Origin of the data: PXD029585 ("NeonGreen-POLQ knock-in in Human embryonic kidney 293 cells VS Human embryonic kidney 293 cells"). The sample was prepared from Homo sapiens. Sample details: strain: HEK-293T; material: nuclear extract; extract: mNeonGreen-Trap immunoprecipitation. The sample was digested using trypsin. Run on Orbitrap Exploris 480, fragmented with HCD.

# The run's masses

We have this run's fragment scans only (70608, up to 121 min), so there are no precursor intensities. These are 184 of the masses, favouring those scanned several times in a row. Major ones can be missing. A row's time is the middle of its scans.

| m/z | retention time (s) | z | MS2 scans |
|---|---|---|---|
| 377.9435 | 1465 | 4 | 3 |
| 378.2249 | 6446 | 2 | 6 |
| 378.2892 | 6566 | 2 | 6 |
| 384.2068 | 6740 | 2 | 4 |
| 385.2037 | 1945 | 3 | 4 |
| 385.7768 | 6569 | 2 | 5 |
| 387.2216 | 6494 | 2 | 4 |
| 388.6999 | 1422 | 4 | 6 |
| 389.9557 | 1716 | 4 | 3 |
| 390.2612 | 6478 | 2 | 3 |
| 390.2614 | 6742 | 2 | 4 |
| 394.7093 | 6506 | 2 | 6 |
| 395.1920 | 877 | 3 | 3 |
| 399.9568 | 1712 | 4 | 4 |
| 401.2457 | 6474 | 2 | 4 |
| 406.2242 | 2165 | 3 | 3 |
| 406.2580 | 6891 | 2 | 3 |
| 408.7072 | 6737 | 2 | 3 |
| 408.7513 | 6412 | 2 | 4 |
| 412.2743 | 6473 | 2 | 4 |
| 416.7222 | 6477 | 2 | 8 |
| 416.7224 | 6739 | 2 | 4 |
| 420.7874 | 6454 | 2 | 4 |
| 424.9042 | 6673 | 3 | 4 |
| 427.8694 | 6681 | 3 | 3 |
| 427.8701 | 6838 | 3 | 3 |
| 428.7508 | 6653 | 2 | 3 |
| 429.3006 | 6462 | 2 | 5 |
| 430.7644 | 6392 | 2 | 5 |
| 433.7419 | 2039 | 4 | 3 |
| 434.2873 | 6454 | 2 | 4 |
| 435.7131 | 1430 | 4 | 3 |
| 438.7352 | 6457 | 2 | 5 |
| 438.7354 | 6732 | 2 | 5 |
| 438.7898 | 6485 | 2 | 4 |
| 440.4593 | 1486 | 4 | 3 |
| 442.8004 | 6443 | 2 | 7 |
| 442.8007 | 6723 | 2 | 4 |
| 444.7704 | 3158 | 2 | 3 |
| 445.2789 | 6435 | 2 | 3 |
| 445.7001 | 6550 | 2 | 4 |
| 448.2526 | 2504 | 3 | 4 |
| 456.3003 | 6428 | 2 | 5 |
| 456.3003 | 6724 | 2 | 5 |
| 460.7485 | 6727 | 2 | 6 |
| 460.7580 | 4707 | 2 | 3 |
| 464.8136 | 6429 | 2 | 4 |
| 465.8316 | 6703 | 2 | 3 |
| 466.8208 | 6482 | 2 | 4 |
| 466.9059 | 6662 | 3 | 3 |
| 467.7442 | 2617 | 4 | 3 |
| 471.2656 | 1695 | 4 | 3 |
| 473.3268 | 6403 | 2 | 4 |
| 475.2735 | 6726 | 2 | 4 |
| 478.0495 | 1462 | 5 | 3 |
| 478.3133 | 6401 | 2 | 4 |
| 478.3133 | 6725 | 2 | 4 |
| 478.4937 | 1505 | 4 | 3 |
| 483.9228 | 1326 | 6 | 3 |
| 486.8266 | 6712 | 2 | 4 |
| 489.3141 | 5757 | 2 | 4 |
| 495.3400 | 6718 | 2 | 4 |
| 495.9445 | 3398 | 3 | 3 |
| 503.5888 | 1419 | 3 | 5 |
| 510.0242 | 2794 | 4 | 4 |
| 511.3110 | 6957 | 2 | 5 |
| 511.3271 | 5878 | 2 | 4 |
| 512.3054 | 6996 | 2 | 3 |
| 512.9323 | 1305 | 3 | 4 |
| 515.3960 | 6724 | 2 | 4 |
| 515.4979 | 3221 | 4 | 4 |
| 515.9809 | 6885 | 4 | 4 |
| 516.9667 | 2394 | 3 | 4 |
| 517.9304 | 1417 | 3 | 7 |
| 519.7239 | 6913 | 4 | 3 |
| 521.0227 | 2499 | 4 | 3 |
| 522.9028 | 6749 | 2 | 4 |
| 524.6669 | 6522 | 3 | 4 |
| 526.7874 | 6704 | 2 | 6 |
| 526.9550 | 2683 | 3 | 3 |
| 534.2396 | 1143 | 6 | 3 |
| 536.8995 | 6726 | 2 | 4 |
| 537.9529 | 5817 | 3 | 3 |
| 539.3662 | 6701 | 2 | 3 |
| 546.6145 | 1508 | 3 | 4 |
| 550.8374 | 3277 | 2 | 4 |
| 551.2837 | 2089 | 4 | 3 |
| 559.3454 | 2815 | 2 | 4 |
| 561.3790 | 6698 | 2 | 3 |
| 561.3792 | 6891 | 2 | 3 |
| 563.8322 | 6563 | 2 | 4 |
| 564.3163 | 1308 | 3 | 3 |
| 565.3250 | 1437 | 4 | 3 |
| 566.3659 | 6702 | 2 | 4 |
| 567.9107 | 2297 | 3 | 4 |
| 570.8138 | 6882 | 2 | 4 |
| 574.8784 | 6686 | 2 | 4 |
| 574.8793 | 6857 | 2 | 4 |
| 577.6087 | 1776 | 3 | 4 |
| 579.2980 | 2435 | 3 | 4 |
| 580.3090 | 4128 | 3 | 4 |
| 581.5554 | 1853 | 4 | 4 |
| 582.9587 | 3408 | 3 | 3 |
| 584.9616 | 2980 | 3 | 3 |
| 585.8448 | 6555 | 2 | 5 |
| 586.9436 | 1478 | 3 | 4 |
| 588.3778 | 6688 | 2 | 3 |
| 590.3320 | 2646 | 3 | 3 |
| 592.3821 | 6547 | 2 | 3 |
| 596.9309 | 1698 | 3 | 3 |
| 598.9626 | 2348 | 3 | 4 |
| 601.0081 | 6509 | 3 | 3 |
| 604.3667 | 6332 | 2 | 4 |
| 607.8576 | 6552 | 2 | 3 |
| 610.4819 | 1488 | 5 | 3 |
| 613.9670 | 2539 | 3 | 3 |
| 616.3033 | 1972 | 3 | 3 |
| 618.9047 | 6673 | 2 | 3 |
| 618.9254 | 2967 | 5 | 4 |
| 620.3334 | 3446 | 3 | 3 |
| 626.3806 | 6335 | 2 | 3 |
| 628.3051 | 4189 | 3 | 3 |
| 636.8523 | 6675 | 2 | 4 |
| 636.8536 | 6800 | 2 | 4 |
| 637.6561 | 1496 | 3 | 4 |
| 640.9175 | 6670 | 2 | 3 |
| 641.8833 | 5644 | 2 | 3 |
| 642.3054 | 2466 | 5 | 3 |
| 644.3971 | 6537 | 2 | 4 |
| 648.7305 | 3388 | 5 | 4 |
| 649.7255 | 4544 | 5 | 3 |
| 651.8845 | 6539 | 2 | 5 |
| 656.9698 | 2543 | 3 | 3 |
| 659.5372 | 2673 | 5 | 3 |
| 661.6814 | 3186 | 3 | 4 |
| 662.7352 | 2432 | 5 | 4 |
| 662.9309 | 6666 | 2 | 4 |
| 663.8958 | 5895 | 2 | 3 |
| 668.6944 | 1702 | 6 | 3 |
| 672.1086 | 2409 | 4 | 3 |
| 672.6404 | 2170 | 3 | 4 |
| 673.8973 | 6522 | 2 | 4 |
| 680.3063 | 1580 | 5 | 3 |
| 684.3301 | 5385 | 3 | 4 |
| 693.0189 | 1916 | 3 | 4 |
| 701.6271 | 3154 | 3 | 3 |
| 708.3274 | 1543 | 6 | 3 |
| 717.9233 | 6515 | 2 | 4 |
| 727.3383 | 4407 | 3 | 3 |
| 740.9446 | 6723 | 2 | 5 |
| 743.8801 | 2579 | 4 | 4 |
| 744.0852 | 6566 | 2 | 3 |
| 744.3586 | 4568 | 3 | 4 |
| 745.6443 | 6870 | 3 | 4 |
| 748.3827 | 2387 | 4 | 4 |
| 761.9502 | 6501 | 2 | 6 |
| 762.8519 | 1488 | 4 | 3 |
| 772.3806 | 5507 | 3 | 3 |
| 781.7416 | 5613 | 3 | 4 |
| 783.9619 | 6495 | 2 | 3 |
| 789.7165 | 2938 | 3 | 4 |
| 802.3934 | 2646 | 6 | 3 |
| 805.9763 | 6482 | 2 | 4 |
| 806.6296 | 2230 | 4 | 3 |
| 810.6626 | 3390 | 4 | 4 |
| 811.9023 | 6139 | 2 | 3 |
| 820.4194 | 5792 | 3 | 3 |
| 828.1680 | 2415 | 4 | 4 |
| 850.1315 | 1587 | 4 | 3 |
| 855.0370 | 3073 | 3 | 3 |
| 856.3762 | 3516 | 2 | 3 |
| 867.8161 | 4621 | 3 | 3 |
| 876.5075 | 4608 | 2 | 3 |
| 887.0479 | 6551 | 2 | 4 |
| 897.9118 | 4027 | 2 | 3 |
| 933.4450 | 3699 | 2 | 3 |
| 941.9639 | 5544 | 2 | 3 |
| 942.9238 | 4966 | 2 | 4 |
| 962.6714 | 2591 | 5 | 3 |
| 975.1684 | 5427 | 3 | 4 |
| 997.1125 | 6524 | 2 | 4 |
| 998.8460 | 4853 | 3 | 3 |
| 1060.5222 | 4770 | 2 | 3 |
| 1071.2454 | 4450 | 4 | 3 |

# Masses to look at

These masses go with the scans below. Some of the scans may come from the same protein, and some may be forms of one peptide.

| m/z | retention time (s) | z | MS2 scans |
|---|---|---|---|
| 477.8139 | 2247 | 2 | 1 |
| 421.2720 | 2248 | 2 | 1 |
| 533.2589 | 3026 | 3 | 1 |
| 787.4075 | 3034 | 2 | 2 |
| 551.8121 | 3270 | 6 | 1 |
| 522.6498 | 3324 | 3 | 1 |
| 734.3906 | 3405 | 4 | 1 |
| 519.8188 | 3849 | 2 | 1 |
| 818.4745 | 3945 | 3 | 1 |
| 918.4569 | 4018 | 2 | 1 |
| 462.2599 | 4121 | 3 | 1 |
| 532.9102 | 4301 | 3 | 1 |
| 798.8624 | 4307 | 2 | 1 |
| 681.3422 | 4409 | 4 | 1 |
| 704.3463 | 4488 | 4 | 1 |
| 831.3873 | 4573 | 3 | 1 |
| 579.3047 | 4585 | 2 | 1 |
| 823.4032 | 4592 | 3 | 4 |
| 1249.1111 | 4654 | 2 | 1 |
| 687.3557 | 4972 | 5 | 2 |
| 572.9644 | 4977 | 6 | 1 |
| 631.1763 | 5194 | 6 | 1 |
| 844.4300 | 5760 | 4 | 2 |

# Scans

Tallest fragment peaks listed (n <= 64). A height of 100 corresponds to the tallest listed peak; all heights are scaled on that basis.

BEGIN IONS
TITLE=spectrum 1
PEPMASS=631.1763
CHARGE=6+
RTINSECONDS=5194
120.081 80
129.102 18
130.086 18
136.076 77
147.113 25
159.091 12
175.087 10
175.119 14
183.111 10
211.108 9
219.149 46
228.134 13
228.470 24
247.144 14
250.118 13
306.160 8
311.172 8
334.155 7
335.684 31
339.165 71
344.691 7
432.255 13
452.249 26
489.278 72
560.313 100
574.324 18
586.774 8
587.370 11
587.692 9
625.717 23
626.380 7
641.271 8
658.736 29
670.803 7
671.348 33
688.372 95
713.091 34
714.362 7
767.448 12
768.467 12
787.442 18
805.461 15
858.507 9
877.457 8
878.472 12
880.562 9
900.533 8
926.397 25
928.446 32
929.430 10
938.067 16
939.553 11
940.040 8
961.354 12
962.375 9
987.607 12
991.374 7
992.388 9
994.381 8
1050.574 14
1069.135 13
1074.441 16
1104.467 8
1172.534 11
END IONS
Peptide: FVDGLMIHSGDPVNYYVDTAVRHVLLRQGVLGIK, 90%
Assigned peaks:
y1: 147.113
y16^2: 880.562
y16^3: 587.370
y17^2: 938.067
y17^3: 625.717
y18^2: 987.607
y18^3: 658.736
y19^2: 1069.135
y19^3: 713.091
y20^3: 767.448
y21^3: 805.461
b2: 247.144
b11: 1172.534
b11^2: 586.774
y1-H2O: 129.102
y1-NH3: 130.086
a2: 219.149
internal PVN: 311.172
immonium F: 120.081
immonium Y: 136.076

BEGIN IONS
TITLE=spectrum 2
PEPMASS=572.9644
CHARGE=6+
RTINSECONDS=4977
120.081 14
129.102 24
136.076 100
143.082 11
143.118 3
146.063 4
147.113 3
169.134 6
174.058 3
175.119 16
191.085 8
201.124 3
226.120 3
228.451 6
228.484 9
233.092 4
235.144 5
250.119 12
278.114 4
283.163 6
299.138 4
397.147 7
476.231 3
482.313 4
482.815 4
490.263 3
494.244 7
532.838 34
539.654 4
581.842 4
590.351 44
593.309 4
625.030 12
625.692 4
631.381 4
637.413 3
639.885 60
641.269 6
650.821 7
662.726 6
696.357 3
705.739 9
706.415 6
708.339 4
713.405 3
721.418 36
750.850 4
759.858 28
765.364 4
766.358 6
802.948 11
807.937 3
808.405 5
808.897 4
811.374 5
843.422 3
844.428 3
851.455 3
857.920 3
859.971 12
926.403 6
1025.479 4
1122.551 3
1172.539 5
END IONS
Peptide: SMKFVDGLMIHSGDPVNYYVDTAVRHVLLR, 99%
Assigned peaks:
y1: 175.119
y5: 637.413
y8^2: 482.313
y9^2: 532.838
y10^2: 590.351
y11^2: 639.885
y12^2: 721.418
y13^2: 802.948
y14^2: 859.971
b4: 494.244
b5: 593.309
b6: 708.339
b7: 765.364
b14^2: 759.858
b16^2: 857.920
y10-NH3^2: 581.842
y14-NH3^2: 851.455
b4-H2O: 476.231
b14-H2O^2: 750.850
a2: 191.085
internal NY-CO: 250.119
internal NY: 278.114
internal HSGD: 397.147
internal KFVD: 490.263
immonium F: 120.081
immonium Y: 136.076
y8^2 isotope: 482.815

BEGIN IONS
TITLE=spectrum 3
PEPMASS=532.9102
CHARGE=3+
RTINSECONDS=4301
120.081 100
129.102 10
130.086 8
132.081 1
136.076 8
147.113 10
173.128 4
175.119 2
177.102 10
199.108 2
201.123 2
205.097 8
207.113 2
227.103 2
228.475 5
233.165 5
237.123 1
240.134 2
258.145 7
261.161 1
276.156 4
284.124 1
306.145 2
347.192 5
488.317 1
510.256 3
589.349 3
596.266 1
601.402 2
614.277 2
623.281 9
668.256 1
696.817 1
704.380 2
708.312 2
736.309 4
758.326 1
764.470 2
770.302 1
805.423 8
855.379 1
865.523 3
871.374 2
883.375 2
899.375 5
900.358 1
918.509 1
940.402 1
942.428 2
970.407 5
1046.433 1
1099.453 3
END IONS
Peptide: FGFPEGSVELYAEK plus an aluminium ion in place of three protons (+23.958 Da), site not determined, 40%
Assigned peaks:
y1: 147.113
y2: 276.156
y3: 347.192
y4: 510.256
y11^2: 623.281
y12^2: 696.817
b2: 205.097
y1-H2O: 129.102
y1-NH3: 130.086
y2-H2O: 258.145
y11-H2O^2: 614.277
a2: 177.102
immonium F: 120.081
immonium Y: 136.076

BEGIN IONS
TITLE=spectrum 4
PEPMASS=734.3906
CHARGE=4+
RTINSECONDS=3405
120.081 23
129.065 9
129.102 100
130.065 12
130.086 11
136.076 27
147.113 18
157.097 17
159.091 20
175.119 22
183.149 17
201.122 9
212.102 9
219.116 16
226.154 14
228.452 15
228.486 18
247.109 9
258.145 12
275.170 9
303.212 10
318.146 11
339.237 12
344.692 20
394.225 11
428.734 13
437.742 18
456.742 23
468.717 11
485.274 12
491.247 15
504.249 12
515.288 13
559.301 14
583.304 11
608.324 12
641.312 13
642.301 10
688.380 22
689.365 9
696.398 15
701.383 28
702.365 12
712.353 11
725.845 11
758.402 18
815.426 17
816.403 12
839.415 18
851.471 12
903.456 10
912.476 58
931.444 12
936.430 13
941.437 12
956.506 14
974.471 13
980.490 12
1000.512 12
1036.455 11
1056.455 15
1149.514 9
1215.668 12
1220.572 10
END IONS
Peptide: KPLPDHVSIVEPKDEILPTTPISEQK, carrying an aluminium ion in place of three protons (+23.958 Da) at an undetermined site, 40%
Assigned peaks:
y1: 147.113
y2: 275.170
y4: 491.247
y6: 701.383
y9: 1000.512
y25^4: 702.365
b2: 226.154
b3: 339.237
b6: 688.380
b6^2: 344.692
b7^2: 394.225
b8^2: 437.742
b11: 1215.668
b22^3: 815.426
y1-H2O: 129.102
y1-NH3: 130.086
y2-NH3: 258.145
b8-H2O^2: 428.734
b9-H2O^2: 485.274

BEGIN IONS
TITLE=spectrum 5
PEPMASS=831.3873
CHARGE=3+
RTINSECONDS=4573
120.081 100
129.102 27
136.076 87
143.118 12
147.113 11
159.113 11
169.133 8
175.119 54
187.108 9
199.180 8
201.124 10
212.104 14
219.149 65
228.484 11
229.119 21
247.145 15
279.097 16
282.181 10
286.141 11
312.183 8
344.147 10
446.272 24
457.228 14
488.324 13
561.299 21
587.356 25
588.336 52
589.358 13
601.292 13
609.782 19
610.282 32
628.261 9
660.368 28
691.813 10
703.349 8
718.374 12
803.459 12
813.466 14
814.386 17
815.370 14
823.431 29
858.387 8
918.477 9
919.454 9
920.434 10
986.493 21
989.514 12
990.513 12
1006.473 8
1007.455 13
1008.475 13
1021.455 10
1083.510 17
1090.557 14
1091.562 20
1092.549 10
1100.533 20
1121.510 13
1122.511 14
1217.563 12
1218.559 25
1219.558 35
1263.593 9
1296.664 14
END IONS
Peptide: FVDGLMIHSGDPVNYYVDTAVR, carrying an aluminium ion in place of three protons (+23.958 Da) at an undetermined site, 40%
Assigned peaks:
y1: 175.119
y4: 446.272
y5: 561.299
y6: 660.368
y7: 823.431
y8: 986.493
y9: 1100.533
y11: 1296.664
b2: 247.145
y9-NH3: 1083.510
a2: 219.149
internal DGL: 286.141
immonium F: 120.081
immonium Y: 136.076

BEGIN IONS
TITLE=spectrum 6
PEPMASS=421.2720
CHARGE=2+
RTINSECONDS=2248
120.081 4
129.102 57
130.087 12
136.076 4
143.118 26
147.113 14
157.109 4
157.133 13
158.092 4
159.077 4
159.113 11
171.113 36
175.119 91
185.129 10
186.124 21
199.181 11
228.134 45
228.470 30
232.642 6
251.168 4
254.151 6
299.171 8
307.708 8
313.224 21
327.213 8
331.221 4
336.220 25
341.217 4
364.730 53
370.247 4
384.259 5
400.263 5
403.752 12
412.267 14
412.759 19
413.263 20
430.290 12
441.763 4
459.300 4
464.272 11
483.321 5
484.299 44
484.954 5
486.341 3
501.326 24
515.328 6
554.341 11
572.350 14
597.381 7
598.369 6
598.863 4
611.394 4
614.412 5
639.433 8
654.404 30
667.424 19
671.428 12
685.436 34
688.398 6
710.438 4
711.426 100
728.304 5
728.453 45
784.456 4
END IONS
Peptide: LGGLAVRR, 99%
Assigned peaks:
y1: 175.119
y2: 331.221
y3: 430.290
y4: 501.326
y4^2: 251.168
y5: 614.412
y5^2: 307.708
y6: 671.428
y6^2: 336.220
y7: 728.453
y7^2: 364.730
b2: 171.113
b3: 228.134
b4: 341.217
b7: 667.424
y1-H2O: 157.109
y1-NH3: 158.092
y3-NH3: 413.263
y4-NH3: 484.299
y5-NH3: 597.381
y6-NH3: 654.404
y7-NH3: 711.426
a2: 143.118
a4: 313.224
a7: 639.433
prec-H2O^2: 412.267
prec-NH3^2: 412.759
internal LA-CO: 157.133
internal LA: 185.129
internal GGLA: 299.171
internal AVR: 327.213

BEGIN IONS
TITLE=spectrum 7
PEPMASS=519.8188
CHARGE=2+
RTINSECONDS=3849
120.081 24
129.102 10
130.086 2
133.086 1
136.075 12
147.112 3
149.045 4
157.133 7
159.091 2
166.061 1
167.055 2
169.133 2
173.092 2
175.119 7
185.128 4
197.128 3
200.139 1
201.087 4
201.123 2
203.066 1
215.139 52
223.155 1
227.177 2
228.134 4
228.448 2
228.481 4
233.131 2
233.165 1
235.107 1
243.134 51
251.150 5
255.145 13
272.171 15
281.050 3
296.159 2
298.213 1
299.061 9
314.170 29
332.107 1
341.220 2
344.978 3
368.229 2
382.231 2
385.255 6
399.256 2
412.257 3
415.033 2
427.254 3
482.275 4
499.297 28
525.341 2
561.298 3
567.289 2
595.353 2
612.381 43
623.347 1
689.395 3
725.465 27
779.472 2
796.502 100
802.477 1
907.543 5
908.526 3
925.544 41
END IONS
Peptide: IEALLNLPR, 99%
Assigned peaks:
y1: 175.119
y2: 272.171
y3: 385.255
y4: 499.297
y5: 612.381
y6: 725.465
y7: 796.502
y8: 925.544
b2: 243.134
b3: 314.170
b4: 427.254
y2-NH3: 255.145
y3-NH3: 368.229
y4-NH3: 482.275
y5-NH3: 595.353
y7-NH3: 779.472
y8-H2O: 907.543
y8-NH3: 908.526
b3-H2O: 296.159
a2: 215.139
internal AL-CO: 157.133
internal EA-CO: 173.092
internal AL: 185.128
internal LN-CO: 200.139
internal EA: 201.087
internal LL: 227.177
internal LN: 228.134
internal ALL: 298.213
internal LLN: 341.220
internal ALLN: 412.257

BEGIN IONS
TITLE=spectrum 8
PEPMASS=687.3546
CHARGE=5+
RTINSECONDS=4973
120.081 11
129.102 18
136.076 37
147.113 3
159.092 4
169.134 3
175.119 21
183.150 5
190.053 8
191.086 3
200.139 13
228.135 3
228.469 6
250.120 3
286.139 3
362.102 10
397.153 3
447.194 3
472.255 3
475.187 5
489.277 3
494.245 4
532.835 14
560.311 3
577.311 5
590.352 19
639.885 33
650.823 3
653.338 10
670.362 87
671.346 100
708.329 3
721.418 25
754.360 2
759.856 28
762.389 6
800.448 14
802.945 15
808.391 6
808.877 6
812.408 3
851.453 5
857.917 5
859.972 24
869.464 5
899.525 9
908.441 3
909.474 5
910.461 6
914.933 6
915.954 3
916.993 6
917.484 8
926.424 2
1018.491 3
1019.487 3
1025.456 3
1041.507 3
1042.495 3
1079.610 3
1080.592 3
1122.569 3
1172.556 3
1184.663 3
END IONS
The same neutral mass as scan 2, at another charge and at about the same time. The peaks in common include scan 2's b16^2, y1, y9^2, y10^2, y11^2, y12^2, y13^2 and y14^2.
Peptide: SMKFVDGLMIHSGDPVNYYVDTAVRHVLLR, 90%
Assigned peaks:
y1: 175.119
y9^2: 532.835
y10^2: 590.352
y11^2: 639.885
y12^2: 721.418
y13^2: 802.945
y14^2: 859.972
b4: 494.245
b6: 708.329
b10: 1122.569
b14^2: 759.856
b15^2: 808.391
b16^2: 857.917
b17^2: 914.933
y14-NH3^2: 851.453
a2: 191.086
internal DGL: 286.139
immonium F: 120.081
immonium Y: 136.076

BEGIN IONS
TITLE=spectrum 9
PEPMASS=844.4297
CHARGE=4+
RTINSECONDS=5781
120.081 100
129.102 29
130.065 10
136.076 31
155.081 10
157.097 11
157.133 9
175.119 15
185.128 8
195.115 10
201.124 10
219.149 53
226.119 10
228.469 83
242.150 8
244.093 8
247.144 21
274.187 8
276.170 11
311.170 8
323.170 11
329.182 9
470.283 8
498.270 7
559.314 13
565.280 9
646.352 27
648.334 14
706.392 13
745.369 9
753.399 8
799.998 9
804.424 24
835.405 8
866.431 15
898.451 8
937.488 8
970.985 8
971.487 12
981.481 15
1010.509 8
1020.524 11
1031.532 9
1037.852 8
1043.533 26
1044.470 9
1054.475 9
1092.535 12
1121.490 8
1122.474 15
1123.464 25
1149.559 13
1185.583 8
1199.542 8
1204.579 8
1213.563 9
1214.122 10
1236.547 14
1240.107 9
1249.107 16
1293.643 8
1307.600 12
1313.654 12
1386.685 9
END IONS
Peptide: FVADGIFKAELNEFLTRELAEDGYSGVEVR, 90%
Assigned peaks:
y1: 175.119
y2: 274.187
y5: 559.314
y6: 646.352
y8: 866.431
y9: 981.481
y17^2: 970.985
y19^2: 1092.535
y22^2: 1249.107
y24^2: 1386.685
y28^3: 1043.533
b2: 247.144
b16^2: 898.451
y21-H2O^2: 1204.579
y22-H2O^2: 1240.107
a2: 219.149
internal GV-CO: 129.102
internal GV: 157.097
internal LA-CO: 157.133
internal LA: 185.128
internal NE: 244.093
internal FK: 276.170
internal KAE-H2O: 311.170
internal KAE: 329.182
immonium F: 120.081
immonium Y: 136.076
y17^2 isotope: 971.487

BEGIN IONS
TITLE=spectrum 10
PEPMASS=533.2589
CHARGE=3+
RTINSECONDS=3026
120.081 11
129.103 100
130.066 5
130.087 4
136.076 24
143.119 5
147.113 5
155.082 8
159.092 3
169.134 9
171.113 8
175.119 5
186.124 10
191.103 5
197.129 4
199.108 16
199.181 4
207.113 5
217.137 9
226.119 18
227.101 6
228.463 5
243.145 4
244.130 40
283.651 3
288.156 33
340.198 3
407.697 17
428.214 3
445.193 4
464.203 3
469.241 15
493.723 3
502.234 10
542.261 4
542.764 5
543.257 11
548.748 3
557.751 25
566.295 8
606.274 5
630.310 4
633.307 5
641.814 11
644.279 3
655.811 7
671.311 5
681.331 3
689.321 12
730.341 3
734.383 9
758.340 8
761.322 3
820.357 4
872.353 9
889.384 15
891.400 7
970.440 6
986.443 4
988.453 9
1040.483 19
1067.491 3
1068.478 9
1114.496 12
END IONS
Peptide: none found

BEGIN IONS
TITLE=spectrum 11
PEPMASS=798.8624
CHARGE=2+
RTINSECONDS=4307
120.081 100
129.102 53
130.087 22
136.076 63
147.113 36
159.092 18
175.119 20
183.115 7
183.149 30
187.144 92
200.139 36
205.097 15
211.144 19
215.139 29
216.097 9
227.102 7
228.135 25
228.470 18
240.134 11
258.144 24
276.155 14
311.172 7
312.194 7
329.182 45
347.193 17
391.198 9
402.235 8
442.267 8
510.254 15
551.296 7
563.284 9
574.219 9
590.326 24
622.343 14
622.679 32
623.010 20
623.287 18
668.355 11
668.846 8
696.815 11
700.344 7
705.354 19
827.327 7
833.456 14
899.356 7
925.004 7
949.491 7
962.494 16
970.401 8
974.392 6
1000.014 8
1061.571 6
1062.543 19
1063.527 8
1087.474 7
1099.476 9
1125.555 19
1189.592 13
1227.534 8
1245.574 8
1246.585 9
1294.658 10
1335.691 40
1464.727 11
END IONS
Peptide: FGFPEGSVELYAEK with an aluminium ion in place of three protons (+23.958 Da) (unlocalised), 90%
Assigned peaks:
y1: 147.113
y2: 276.155
y3: 347.193
y4: 510.254
y11: 1245.574
y11^2: 623.287
y12^2: 696.815
b2: 205.097
b9: 974.392
b10: 1087.474
y1-H2O: 129.102
y1-NH3: 130.087
y2-H2O: 258.144
y3-H2O: 329.182
y7-H2O: 833.456
y11-H2O: 1227.534
b8-H2O: 827.327
immonium F: 120.081
immonium Y: 136.076
y11 isotope: 1246.585

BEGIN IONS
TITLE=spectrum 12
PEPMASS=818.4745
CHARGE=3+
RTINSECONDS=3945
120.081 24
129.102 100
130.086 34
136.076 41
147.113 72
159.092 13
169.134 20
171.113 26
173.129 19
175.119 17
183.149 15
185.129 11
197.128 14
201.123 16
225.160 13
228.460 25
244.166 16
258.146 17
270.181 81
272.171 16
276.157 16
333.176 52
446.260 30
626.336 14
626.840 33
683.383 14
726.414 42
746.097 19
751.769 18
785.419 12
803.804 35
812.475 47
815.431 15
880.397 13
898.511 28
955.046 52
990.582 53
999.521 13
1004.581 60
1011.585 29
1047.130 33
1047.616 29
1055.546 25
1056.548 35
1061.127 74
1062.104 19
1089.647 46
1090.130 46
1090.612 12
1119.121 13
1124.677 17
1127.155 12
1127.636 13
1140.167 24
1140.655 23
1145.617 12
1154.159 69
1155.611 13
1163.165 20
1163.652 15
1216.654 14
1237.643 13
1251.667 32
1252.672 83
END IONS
Peptide: VTPTRTEIIILATRTQNVLGEK, 99%
Assigned peaks:
y1: 147.113
y2: 276.157
y3: 333.176
y4: 446.260
y10: 1145.617
y11: 1216.654
y20^2: 1127.155
y20^3: 751.769
b2: 201.123
b7: 785.419
b8: 898.511
b9: 1011.585
b10: 1124.677
b17^2: 955.046
b18^2: 1004.581
b19^2: 1061.127
b20^2: 1089.647
b21^2: 1154.159
y1-H2O: 129.102
y1-NH3: 130.086
y2-H2O: 258.146
y10-H2O: 1127.636
a2: 173.129
a3: 270.181
prec-H2O^3: 812.475
internal LG: 171.113
internal LA: 185.129

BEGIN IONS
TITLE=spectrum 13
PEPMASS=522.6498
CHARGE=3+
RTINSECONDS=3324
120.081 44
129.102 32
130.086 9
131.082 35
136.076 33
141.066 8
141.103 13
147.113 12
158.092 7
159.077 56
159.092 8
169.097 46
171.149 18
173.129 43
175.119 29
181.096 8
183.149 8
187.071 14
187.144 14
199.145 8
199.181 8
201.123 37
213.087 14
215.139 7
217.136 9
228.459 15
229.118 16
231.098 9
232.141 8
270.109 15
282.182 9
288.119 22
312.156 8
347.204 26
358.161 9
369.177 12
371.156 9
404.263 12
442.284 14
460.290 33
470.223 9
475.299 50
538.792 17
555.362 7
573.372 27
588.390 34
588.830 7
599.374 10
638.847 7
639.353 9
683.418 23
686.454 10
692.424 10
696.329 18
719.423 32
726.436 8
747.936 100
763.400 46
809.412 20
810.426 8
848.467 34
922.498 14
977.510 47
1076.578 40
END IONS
Peptide: VTPT[-18.0106]RTEIIILATR, 15% / VTPTRT[-18.0106]EIIILATR, 15% / VTPTRTE[-18.0106]IIILATR, 10%
The site of the modification is ambiguous.
Assigned peaks, taking the likeliest candidate:
y1: 175.119
y3: 347.204
y4: 460.290
y5: 573.372
y6: 686.454
y12^2: 683.418
b2: 201.123
y1-NH3: 158.092
y5-H2O: 555.362
a2: 173.129

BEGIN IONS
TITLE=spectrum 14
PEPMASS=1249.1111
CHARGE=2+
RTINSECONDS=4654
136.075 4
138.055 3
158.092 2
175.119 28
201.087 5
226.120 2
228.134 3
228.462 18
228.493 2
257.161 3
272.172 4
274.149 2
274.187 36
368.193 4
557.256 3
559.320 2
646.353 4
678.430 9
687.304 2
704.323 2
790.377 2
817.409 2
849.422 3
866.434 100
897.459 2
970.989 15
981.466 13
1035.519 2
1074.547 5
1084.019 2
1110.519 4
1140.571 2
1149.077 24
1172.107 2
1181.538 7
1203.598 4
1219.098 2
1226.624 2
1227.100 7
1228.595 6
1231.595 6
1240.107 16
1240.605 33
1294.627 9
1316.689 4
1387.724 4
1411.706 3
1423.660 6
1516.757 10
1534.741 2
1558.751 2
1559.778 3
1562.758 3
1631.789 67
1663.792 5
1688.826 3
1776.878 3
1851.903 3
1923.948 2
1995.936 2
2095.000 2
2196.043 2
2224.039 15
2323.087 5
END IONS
Compared with scan 9, the neutral mass is about 877.48 Da lighter. Shared peaks include scan 9's y1, y2, y5, y6, y8, y9 and y17^2.
Peptide: AELNEFLTRELAEDGYSGVEVR, 99%
Assigned peaks:
y1: 175.119
y2: 274.187
y5: 559.320
y6: 646.353
y8: 866.434
y9: 981.466
y10: 1110.519
y11: 1181.538
y12: 1294.627
y13: 1423.660
y14^2: 790.377
y16^2: 897.459
y17^2: 970.989
y18^2: 1035.519
y20^2: 1149.077
b2: 201.087
b5: 557.256
b6: 704.323
b7: 817.409
b9: 1074.547
b10: 1203.598
b11: 1316.689
b12: 1387.724
b13: 1516.757
b14: 1631.789
b15: 1688.826
b16: 1851.903
b18: 1995.936
b19: 2095.000
b20: 2224.039
b21: 2323.087
y1-NH3: 158.092
y2-NH3: 257.161
y8-NH3: 849.422
y14-NH3: 1562.758
y15-NH3: 1663.792
y16-NH3: 1776.878
y17-NH3: 1923.948
y19-NH3^2: 1084.019
y20-NH3^2: 1140.571
b6-NH3: 687.304
a20: 2196.043
prec-H2O^2: 1240.107
prec-NH3^2: 1240.605
internal LN: 228.134
immonium Y: 136.075

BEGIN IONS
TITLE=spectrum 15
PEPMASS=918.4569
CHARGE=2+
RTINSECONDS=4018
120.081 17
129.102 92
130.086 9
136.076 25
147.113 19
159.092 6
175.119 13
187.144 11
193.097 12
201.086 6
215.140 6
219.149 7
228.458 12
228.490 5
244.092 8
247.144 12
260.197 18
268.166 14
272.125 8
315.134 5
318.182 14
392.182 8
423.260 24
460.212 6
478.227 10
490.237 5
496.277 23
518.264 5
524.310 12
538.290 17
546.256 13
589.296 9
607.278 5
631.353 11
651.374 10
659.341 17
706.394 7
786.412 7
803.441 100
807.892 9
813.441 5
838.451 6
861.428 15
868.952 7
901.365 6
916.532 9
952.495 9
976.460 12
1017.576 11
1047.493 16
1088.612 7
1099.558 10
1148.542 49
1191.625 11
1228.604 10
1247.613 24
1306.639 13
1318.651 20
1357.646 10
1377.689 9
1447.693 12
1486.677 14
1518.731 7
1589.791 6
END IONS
Peptide: VFAAEAVTADSEVLEER, 99%
Assigned peaks:
y1: 175.119
y7: 861.428
y8: 976.460
y9: 1047.493
y10: 1148.542
y11: 1247.613
y12: 1318.651
y13: 1447.693
y14: 1518.731
b2: 247.144
b3: 318.182
b5: 518.264
b6: 589.296
a2: 219.149
internal AAE: 272.125
immonium F: 120.081

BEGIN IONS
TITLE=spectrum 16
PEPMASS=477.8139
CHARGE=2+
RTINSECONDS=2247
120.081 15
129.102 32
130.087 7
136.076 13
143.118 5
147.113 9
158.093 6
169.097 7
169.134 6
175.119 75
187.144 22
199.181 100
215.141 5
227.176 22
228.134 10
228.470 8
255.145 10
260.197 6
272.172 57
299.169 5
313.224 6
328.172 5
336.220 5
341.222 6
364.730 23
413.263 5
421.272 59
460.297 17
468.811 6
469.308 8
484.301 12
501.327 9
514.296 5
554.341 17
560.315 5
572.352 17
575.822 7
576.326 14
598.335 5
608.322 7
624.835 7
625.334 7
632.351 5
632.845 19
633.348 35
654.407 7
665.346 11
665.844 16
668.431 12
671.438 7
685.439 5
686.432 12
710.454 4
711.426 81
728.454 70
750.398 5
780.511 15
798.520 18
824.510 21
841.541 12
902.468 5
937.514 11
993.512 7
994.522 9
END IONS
Compared with scan 6, this peptide measures about 113.08 Da heavier. Recurring here: scan 6's y1, y4, y6, y6^2, y7 and y7^2. Moved by the same mass: that scan's b3 to 341.222 (b4 here), b7 to 780.511 (b8 here).
Peptide: LLGGLAVRR, 99%
Assigned peaks:
y1: 175.119
y4: 501.327
y6: 671.438
y6^2: 336.220
y7: 728.454
y7^2: 364.730
y8: 841.541
y8^2: 421.272
b2: 227.176
b4: 341.222
b8: 780.511
y1-NH3: 158.093
y3-NH3: 413.263
y4-NH3: 484.301
y6-NH3: 654.407
y7-NH3: 711.426
y8-NH3: 824.510
a2: 199.181
a4: 313.224
prec-H2O^2: 468.811
internal LGG: 228.134

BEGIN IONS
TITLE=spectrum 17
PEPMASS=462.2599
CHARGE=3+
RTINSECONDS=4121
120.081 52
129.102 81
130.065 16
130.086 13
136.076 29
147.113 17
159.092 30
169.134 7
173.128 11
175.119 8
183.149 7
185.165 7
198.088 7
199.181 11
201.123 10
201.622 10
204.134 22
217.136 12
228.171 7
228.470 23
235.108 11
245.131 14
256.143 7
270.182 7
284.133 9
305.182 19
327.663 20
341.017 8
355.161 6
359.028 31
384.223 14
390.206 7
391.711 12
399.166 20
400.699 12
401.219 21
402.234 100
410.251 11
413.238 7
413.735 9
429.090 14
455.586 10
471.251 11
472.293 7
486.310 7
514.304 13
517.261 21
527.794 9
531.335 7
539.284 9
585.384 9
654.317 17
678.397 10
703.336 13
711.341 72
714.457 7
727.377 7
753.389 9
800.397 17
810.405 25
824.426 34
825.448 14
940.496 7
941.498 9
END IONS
Peptide: VKIMLPWDPTGK, 99%
Assigned peaks:
y1: 147.113
y2: 204.134
y3: 305.182
y4: 402.234
y4^2: 201.622
y5: 517.261
y6: 703.336
y7: 800.397
y7^2: 400.699
b2: 228.171
b4: 472.293
b5: 585.384
y1-H2O: 129.102
y1-NH3: 130.086
y4-H2O: 384.223
internal PWD: 399.166
internal KIML: 486.310
immonium W: 159.092

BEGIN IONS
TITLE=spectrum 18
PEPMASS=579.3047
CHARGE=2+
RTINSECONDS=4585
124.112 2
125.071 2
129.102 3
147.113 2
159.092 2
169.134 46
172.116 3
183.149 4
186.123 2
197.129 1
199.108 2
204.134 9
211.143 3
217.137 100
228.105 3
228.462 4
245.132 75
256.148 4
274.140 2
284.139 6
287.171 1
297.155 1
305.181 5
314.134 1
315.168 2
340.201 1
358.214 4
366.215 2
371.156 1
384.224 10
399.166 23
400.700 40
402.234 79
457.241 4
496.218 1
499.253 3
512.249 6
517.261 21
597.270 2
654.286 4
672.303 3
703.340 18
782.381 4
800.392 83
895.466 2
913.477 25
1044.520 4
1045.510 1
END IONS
Relative to scan 17, this peptide measures about 227.16 Da lighter. Recurring here: that scan's y1, y2, y3, y4, y5, y6, y7 and y7^2. Shifted by that mass: that scan's b4 to 245.132 (b2 here), b5 to 358.214 (b3 here).
Peptide: IMLPWDPTGK, 99%
Assigned peaks:
y1: 147.113
y2: 204.134
y3: 305.181
y4: 402.234
y5: 517.261
y6: 703.340
y7: 800.392
y7^2: 400.700
y8: 913.477
y8^2: 457.241
y9: 1044.520
b2: 245.132
b3: 358.214
y1-H2O: 129.102
y2-H2O: 186.123
y3-H2O: 287.171
y4-H2O: 384.224
y5-H2O: 499.253
y7-H2O: 782.381
y8-H2O: 895.466
b3-H2O: 340.201
a2: 217.137
internal LP-CO: 183.149
internal PT: 199.108
internal LP: 211.143
internal PW: 284.139
internal DPT: 314.134
internal DPTG: 371.156
internal PWD: 399.166
internal PWDP: 496.218
internal LPWD: 512.249
internal PWDPT: 597.270
internal PWDPTG: 654.286
immonium W: 159.092

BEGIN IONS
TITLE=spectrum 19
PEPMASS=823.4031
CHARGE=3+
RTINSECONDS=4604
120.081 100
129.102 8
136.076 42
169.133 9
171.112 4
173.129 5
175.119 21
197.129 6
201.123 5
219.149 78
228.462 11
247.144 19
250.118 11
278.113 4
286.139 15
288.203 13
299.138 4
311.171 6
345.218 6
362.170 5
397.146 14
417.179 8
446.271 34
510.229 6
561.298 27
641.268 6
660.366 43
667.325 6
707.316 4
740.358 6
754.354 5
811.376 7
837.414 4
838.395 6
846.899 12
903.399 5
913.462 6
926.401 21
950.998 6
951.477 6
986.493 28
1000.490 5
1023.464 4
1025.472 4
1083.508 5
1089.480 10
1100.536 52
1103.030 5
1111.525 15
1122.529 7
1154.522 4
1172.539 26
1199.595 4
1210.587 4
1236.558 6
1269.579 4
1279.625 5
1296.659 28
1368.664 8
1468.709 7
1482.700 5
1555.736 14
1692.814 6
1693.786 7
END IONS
Peptide: FVDGLMIHSGDPVNYYVDTAVR, 99%
Assigned peaks:
y1: 175.119
y4: 446.271
y5: 561.298
y6: 660.366
y8: 986.493
y9: 1100.536
y10: 1199.595
y11: 1296.659
y13: 1468.709
y14: 1555.736
y15^2: 846.899
y20^2: 1111.525
b2: 247.144
b3: 362.170
b8: 913.462
b9: 1000.490
b11: 1172.539
b12: 1269.579
b13: 1368.664
b14: 1482.700
y9-NH3: 1083.508
y11-NH3: 1279.625
y15-NH3^2: 838.395
b11-H2O: 1154.522
a2: 219.149
internal PV-CO: 169.133
internal GL: 171.112
internal PV: 197.129
internal NY-CO: 250.118
internal NY: 278.113
internal DGL: 286.139
internal PVN: 311.171
internal HSGD: 397.146
internal DGLM: 417.179
immonium F: 120.081
immonium Y: 136.076

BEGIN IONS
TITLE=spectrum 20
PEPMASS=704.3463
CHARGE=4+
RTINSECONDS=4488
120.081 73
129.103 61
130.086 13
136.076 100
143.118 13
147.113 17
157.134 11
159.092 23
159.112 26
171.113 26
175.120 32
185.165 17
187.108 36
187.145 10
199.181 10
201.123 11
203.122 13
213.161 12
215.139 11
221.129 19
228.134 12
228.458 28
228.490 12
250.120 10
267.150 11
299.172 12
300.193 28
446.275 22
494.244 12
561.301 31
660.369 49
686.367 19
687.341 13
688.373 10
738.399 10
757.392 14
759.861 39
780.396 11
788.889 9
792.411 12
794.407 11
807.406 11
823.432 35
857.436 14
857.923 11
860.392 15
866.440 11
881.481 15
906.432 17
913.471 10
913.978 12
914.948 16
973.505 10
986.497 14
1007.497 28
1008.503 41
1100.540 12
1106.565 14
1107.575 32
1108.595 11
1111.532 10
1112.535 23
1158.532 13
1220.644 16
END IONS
Relative to scan 19, the neutral mass is about 346.17 Da heavier. The peaks in common include that scan's y1, y4, y5, y6, y8, y9 and y20^2.
Peptide: SMKFVDGLMIHSGDPVNYYVDTAVR, 90%
Assigned peaks:
y1: 175.120
y4: 446.275
y5: 561.301
y6: 660.369
y7: 823.432
y8: 986.497
y9: 1100.540
y20^2: 1111.532
b4: 494.244
b14^2: 759.861
b16^2: 857.923
b17^2: 914.948
b17-NH3^2: 906.432
immonium F: 120.081
immonium Y: 136.076
Another precursor seems to contribute: SVIVSQWTNMLK (2+), giving y1 147.113, b2 187.108, b3 300.193, y6 792.411, y8 1007.497, y9 1106.565

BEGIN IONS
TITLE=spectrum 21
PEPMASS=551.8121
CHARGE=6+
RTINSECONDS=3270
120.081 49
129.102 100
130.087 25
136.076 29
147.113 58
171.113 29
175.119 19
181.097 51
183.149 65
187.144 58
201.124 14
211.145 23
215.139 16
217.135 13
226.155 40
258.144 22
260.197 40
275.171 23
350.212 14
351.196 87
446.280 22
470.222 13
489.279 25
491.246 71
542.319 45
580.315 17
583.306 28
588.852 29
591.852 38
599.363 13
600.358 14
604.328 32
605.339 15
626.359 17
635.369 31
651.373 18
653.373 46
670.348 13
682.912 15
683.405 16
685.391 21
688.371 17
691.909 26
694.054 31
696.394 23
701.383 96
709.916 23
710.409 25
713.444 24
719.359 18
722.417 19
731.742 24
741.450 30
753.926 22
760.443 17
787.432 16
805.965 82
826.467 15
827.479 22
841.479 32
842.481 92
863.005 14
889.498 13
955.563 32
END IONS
Peptide: IGPKKPLPDHVSIVEPKDEILPTTPISEQK, 99%
Assigned peaks:
y1: 147.113
y2: 275.171
y4: 491.246
y5: 604.328
y6: 701.383
y6^2: 351.196
y21^3: 787.432
b2: 171.113
b10^2: 542.319
b11^2: 591.852
b12^2: 635.369
b13^2: 691.909
b14^2: 741.450
b15^2: 805.965
b19^3: 694.054
b20^3: 731.742
y1-H2O: 129.102
y1-NH3: 130.087
y2-NH3: 258.144
y11-NH3^2: 605.339
b12-H2O^2: 626.359
b13-H2O^2: 682.912
b13-NH3^2: 683.405
internal PL-CO: 183.149
internal SI: 201.124
internal PL: 211.145
internal PK: 226.155
internal EPKD: 470.222
internal PKDEI: 583.306
internal PKDEIL: 696.394

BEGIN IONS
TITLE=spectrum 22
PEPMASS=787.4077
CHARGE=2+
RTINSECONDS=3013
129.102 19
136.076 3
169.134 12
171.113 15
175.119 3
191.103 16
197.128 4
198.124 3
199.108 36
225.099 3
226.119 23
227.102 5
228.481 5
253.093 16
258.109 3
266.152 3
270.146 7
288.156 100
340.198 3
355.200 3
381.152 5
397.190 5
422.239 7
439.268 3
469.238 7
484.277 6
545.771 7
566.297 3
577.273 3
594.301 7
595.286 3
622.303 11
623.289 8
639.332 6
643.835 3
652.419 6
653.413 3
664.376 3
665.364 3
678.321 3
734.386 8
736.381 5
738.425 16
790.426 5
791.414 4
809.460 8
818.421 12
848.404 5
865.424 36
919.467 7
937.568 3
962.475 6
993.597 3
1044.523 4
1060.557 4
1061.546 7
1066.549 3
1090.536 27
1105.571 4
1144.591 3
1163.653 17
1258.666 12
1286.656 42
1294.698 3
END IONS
Peptide: GGKPEPPAMPQPVPTA, 99%
Assigned peaks:
y2: 191.103
y3: 288.156
y5: 484.277
y11: 1105.571
b4: 340.198
b5: 469.238
b6: 566.297
b8: 734.386
b9: 865.424
b10: 962.475
b11: 1090.536
b11^2: 545.771
b12^2: 594.301
b13: 1286.656
b13^2: 643.835
y3-H2O: 270.146
b3-NH3: 226.119
b9-NH3: 848.404
a13: 1258.666
internal PV-CO: 169.134
internal PT-CO: 171.113
internal PV: 197.128
internal PT: 199.108
internal PE: 227.102
internal PPA: 266.152
internal KPE: 355.200
internal PPAM: 397.190
internal PQPV: 422.239
internal PPAMPQ: 622.303
internal PEPPAM: 623.289

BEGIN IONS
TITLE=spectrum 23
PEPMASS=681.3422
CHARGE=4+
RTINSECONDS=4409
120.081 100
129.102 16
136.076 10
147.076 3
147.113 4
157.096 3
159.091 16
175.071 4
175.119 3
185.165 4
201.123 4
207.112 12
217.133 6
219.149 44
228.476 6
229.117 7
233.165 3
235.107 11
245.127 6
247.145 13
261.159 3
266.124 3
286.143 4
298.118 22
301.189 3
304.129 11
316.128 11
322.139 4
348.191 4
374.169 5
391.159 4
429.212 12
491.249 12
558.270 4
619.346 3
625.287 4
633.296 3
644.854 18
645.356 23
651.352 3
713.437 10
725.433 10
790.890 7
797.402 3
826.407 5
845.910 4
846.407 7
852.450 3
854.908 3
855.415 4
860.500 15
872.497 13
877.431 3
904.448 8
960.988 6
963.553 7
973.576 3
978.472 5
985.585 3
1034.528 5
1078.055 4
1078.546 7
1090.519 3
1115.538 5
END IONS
Peptide: VFSSFSFLVQHQSIHTEEKPFEV, 99%
Assigned peaks:
y4: 491.249
y5: 619.346
y7: 877.431
y8: 978.472
y9: 1115.538
y9^2: 558.270
y13^2: 790.890
y14^2: 854.908
y15^2: 904.448
y16^2: 960.988
y17^2: 1034.528
y18^2: 1078.055
b2: 247.145
y2-H2O: 229.117
y14-H2O^2: 845.910
y14-NH3^2: 846.407
a2: 219.149
internal SS-CO: 147.076
internal SS: 175.071
internal SI: 201.123
internal FS-CO: 207.112
internal PF-CO: 217.133
internal FL-CO: 233.165
internal FS: 235.107
internal PF: 245.127
internal FL: 261.159
internal QH: 266.124
internal FSS-H2O: 304.129
internal FSS: 322.139
internal SFL: 348.191
internal PFE: 374.169
immonium F: 120.081
y14^2 isotope: 855.415

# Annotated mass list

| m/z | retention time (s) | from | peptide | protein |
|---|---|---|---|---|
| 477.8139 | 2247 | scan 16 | LLGGLAVRR | RPS3 |
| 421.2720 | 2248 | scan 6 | LGGLAVRR | RPS3 |
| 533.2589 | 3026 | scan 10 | unknown | - |
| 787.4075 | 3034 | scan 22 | GGKPEPPAMPQPVPTA | RPS3 |
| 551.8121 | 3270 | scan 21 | IGPKKPLPDHVSIVEPKDEILPTTPISEQK | RPS3 |
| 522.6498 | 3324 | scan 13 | VTPT[-18.0106]RTEIIILATR (only a guess) | RPS3, if the peptide is right |
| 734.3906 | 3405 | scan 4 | KPLPDHVSIVEPKDEILPTTPISEQK with an aluminium ion in place of three protons (+23.958 Da) (unlocalised) (only a guess) | RPS3, if the peptide is right |
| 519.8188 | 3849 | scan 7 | IEALLNLPR | TIMMDC1 |
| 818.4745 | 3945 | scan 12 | VTPTRTEIIILATRTQNVLGEK | RPS3 |
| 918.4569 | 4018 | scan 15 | VFAAEAVTADSEVLEER | TIMMDC1 |
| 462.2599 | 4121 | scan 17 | VKIMLPWDPTGK | RPS3 |
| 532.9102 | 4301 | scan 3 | FGFPEGSVELYAEK, carrying an aluminium ion in place of three protons (+23.958 Da) at an undetermined site (only a guess) | RPS3, if the peptide is right |
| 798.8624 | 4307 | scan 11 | FGFPEGSVELYAEK and an aluminium ion in place of three protons (+23.958 Da), position not fixed by the fragments | RPS3 |
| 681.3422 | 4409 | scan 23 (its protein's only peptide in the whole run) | VFSSFSFLVQHQSIHTEEKPFEV | ZNF302 (rests on one peptide) |
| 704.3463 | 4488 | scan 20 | SMKFVDGLMIHSGDPVNYYVDTAVR | RPS3 |
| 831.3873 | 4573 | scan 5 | FVDGLMIHSGDPVNYYVDTAVR + an aluminium ion in place of three protons (+23.958 Da) (site open) (only a guess) | RPS3, if the peptide is right |
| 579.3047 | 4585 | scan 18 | IMLPWDPTGK | RPS3 |
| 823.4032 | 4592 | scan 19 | FVDGLMIHSGDPVNYYVDTAVR | RPS3 |
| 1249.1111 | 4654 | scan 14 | AELNEFLTRELAEDGYSGVEVR | RPS3 |
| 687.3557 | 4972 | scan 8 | SMKFVDGLMIHSGDPVNYYVDTAVRHVLLR | RPS3 |
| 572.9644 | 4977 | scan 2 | SMKFVDGLMIHSGDPVNYYVDTAVRHVLLR | RPS3 |
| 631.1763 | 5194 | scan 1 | FVDGLMIHSGDPVNYYVDTAVRHVLLRQGVLGIK | RPS3 |
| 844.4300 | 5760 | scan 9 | FVADGIFKAELNEFLTRELAEDGYSGVEVR | RPS3 |

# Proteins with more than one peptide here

- Scans 1, 2, 6, 8, 9, 11, 12, 14, 16, 17, 18, 19, 20, 21 and 22: 14 peptides of Small ribosomal subunit protein uS3 (RPS3, P23396). These scans cover residues 11-62, 77-90, 109-117 and 149-243 of its 243 residues. Scans 3, 4, 5 and 13 may belong here too.
- Scans 7 and 15: 2 peptides of Complex I assembly factor TIMMDC1, mitochondrial (TIMMDC1, Q9NPL8). These scans cover residues 22-38 and 266-274 of its 285 residues.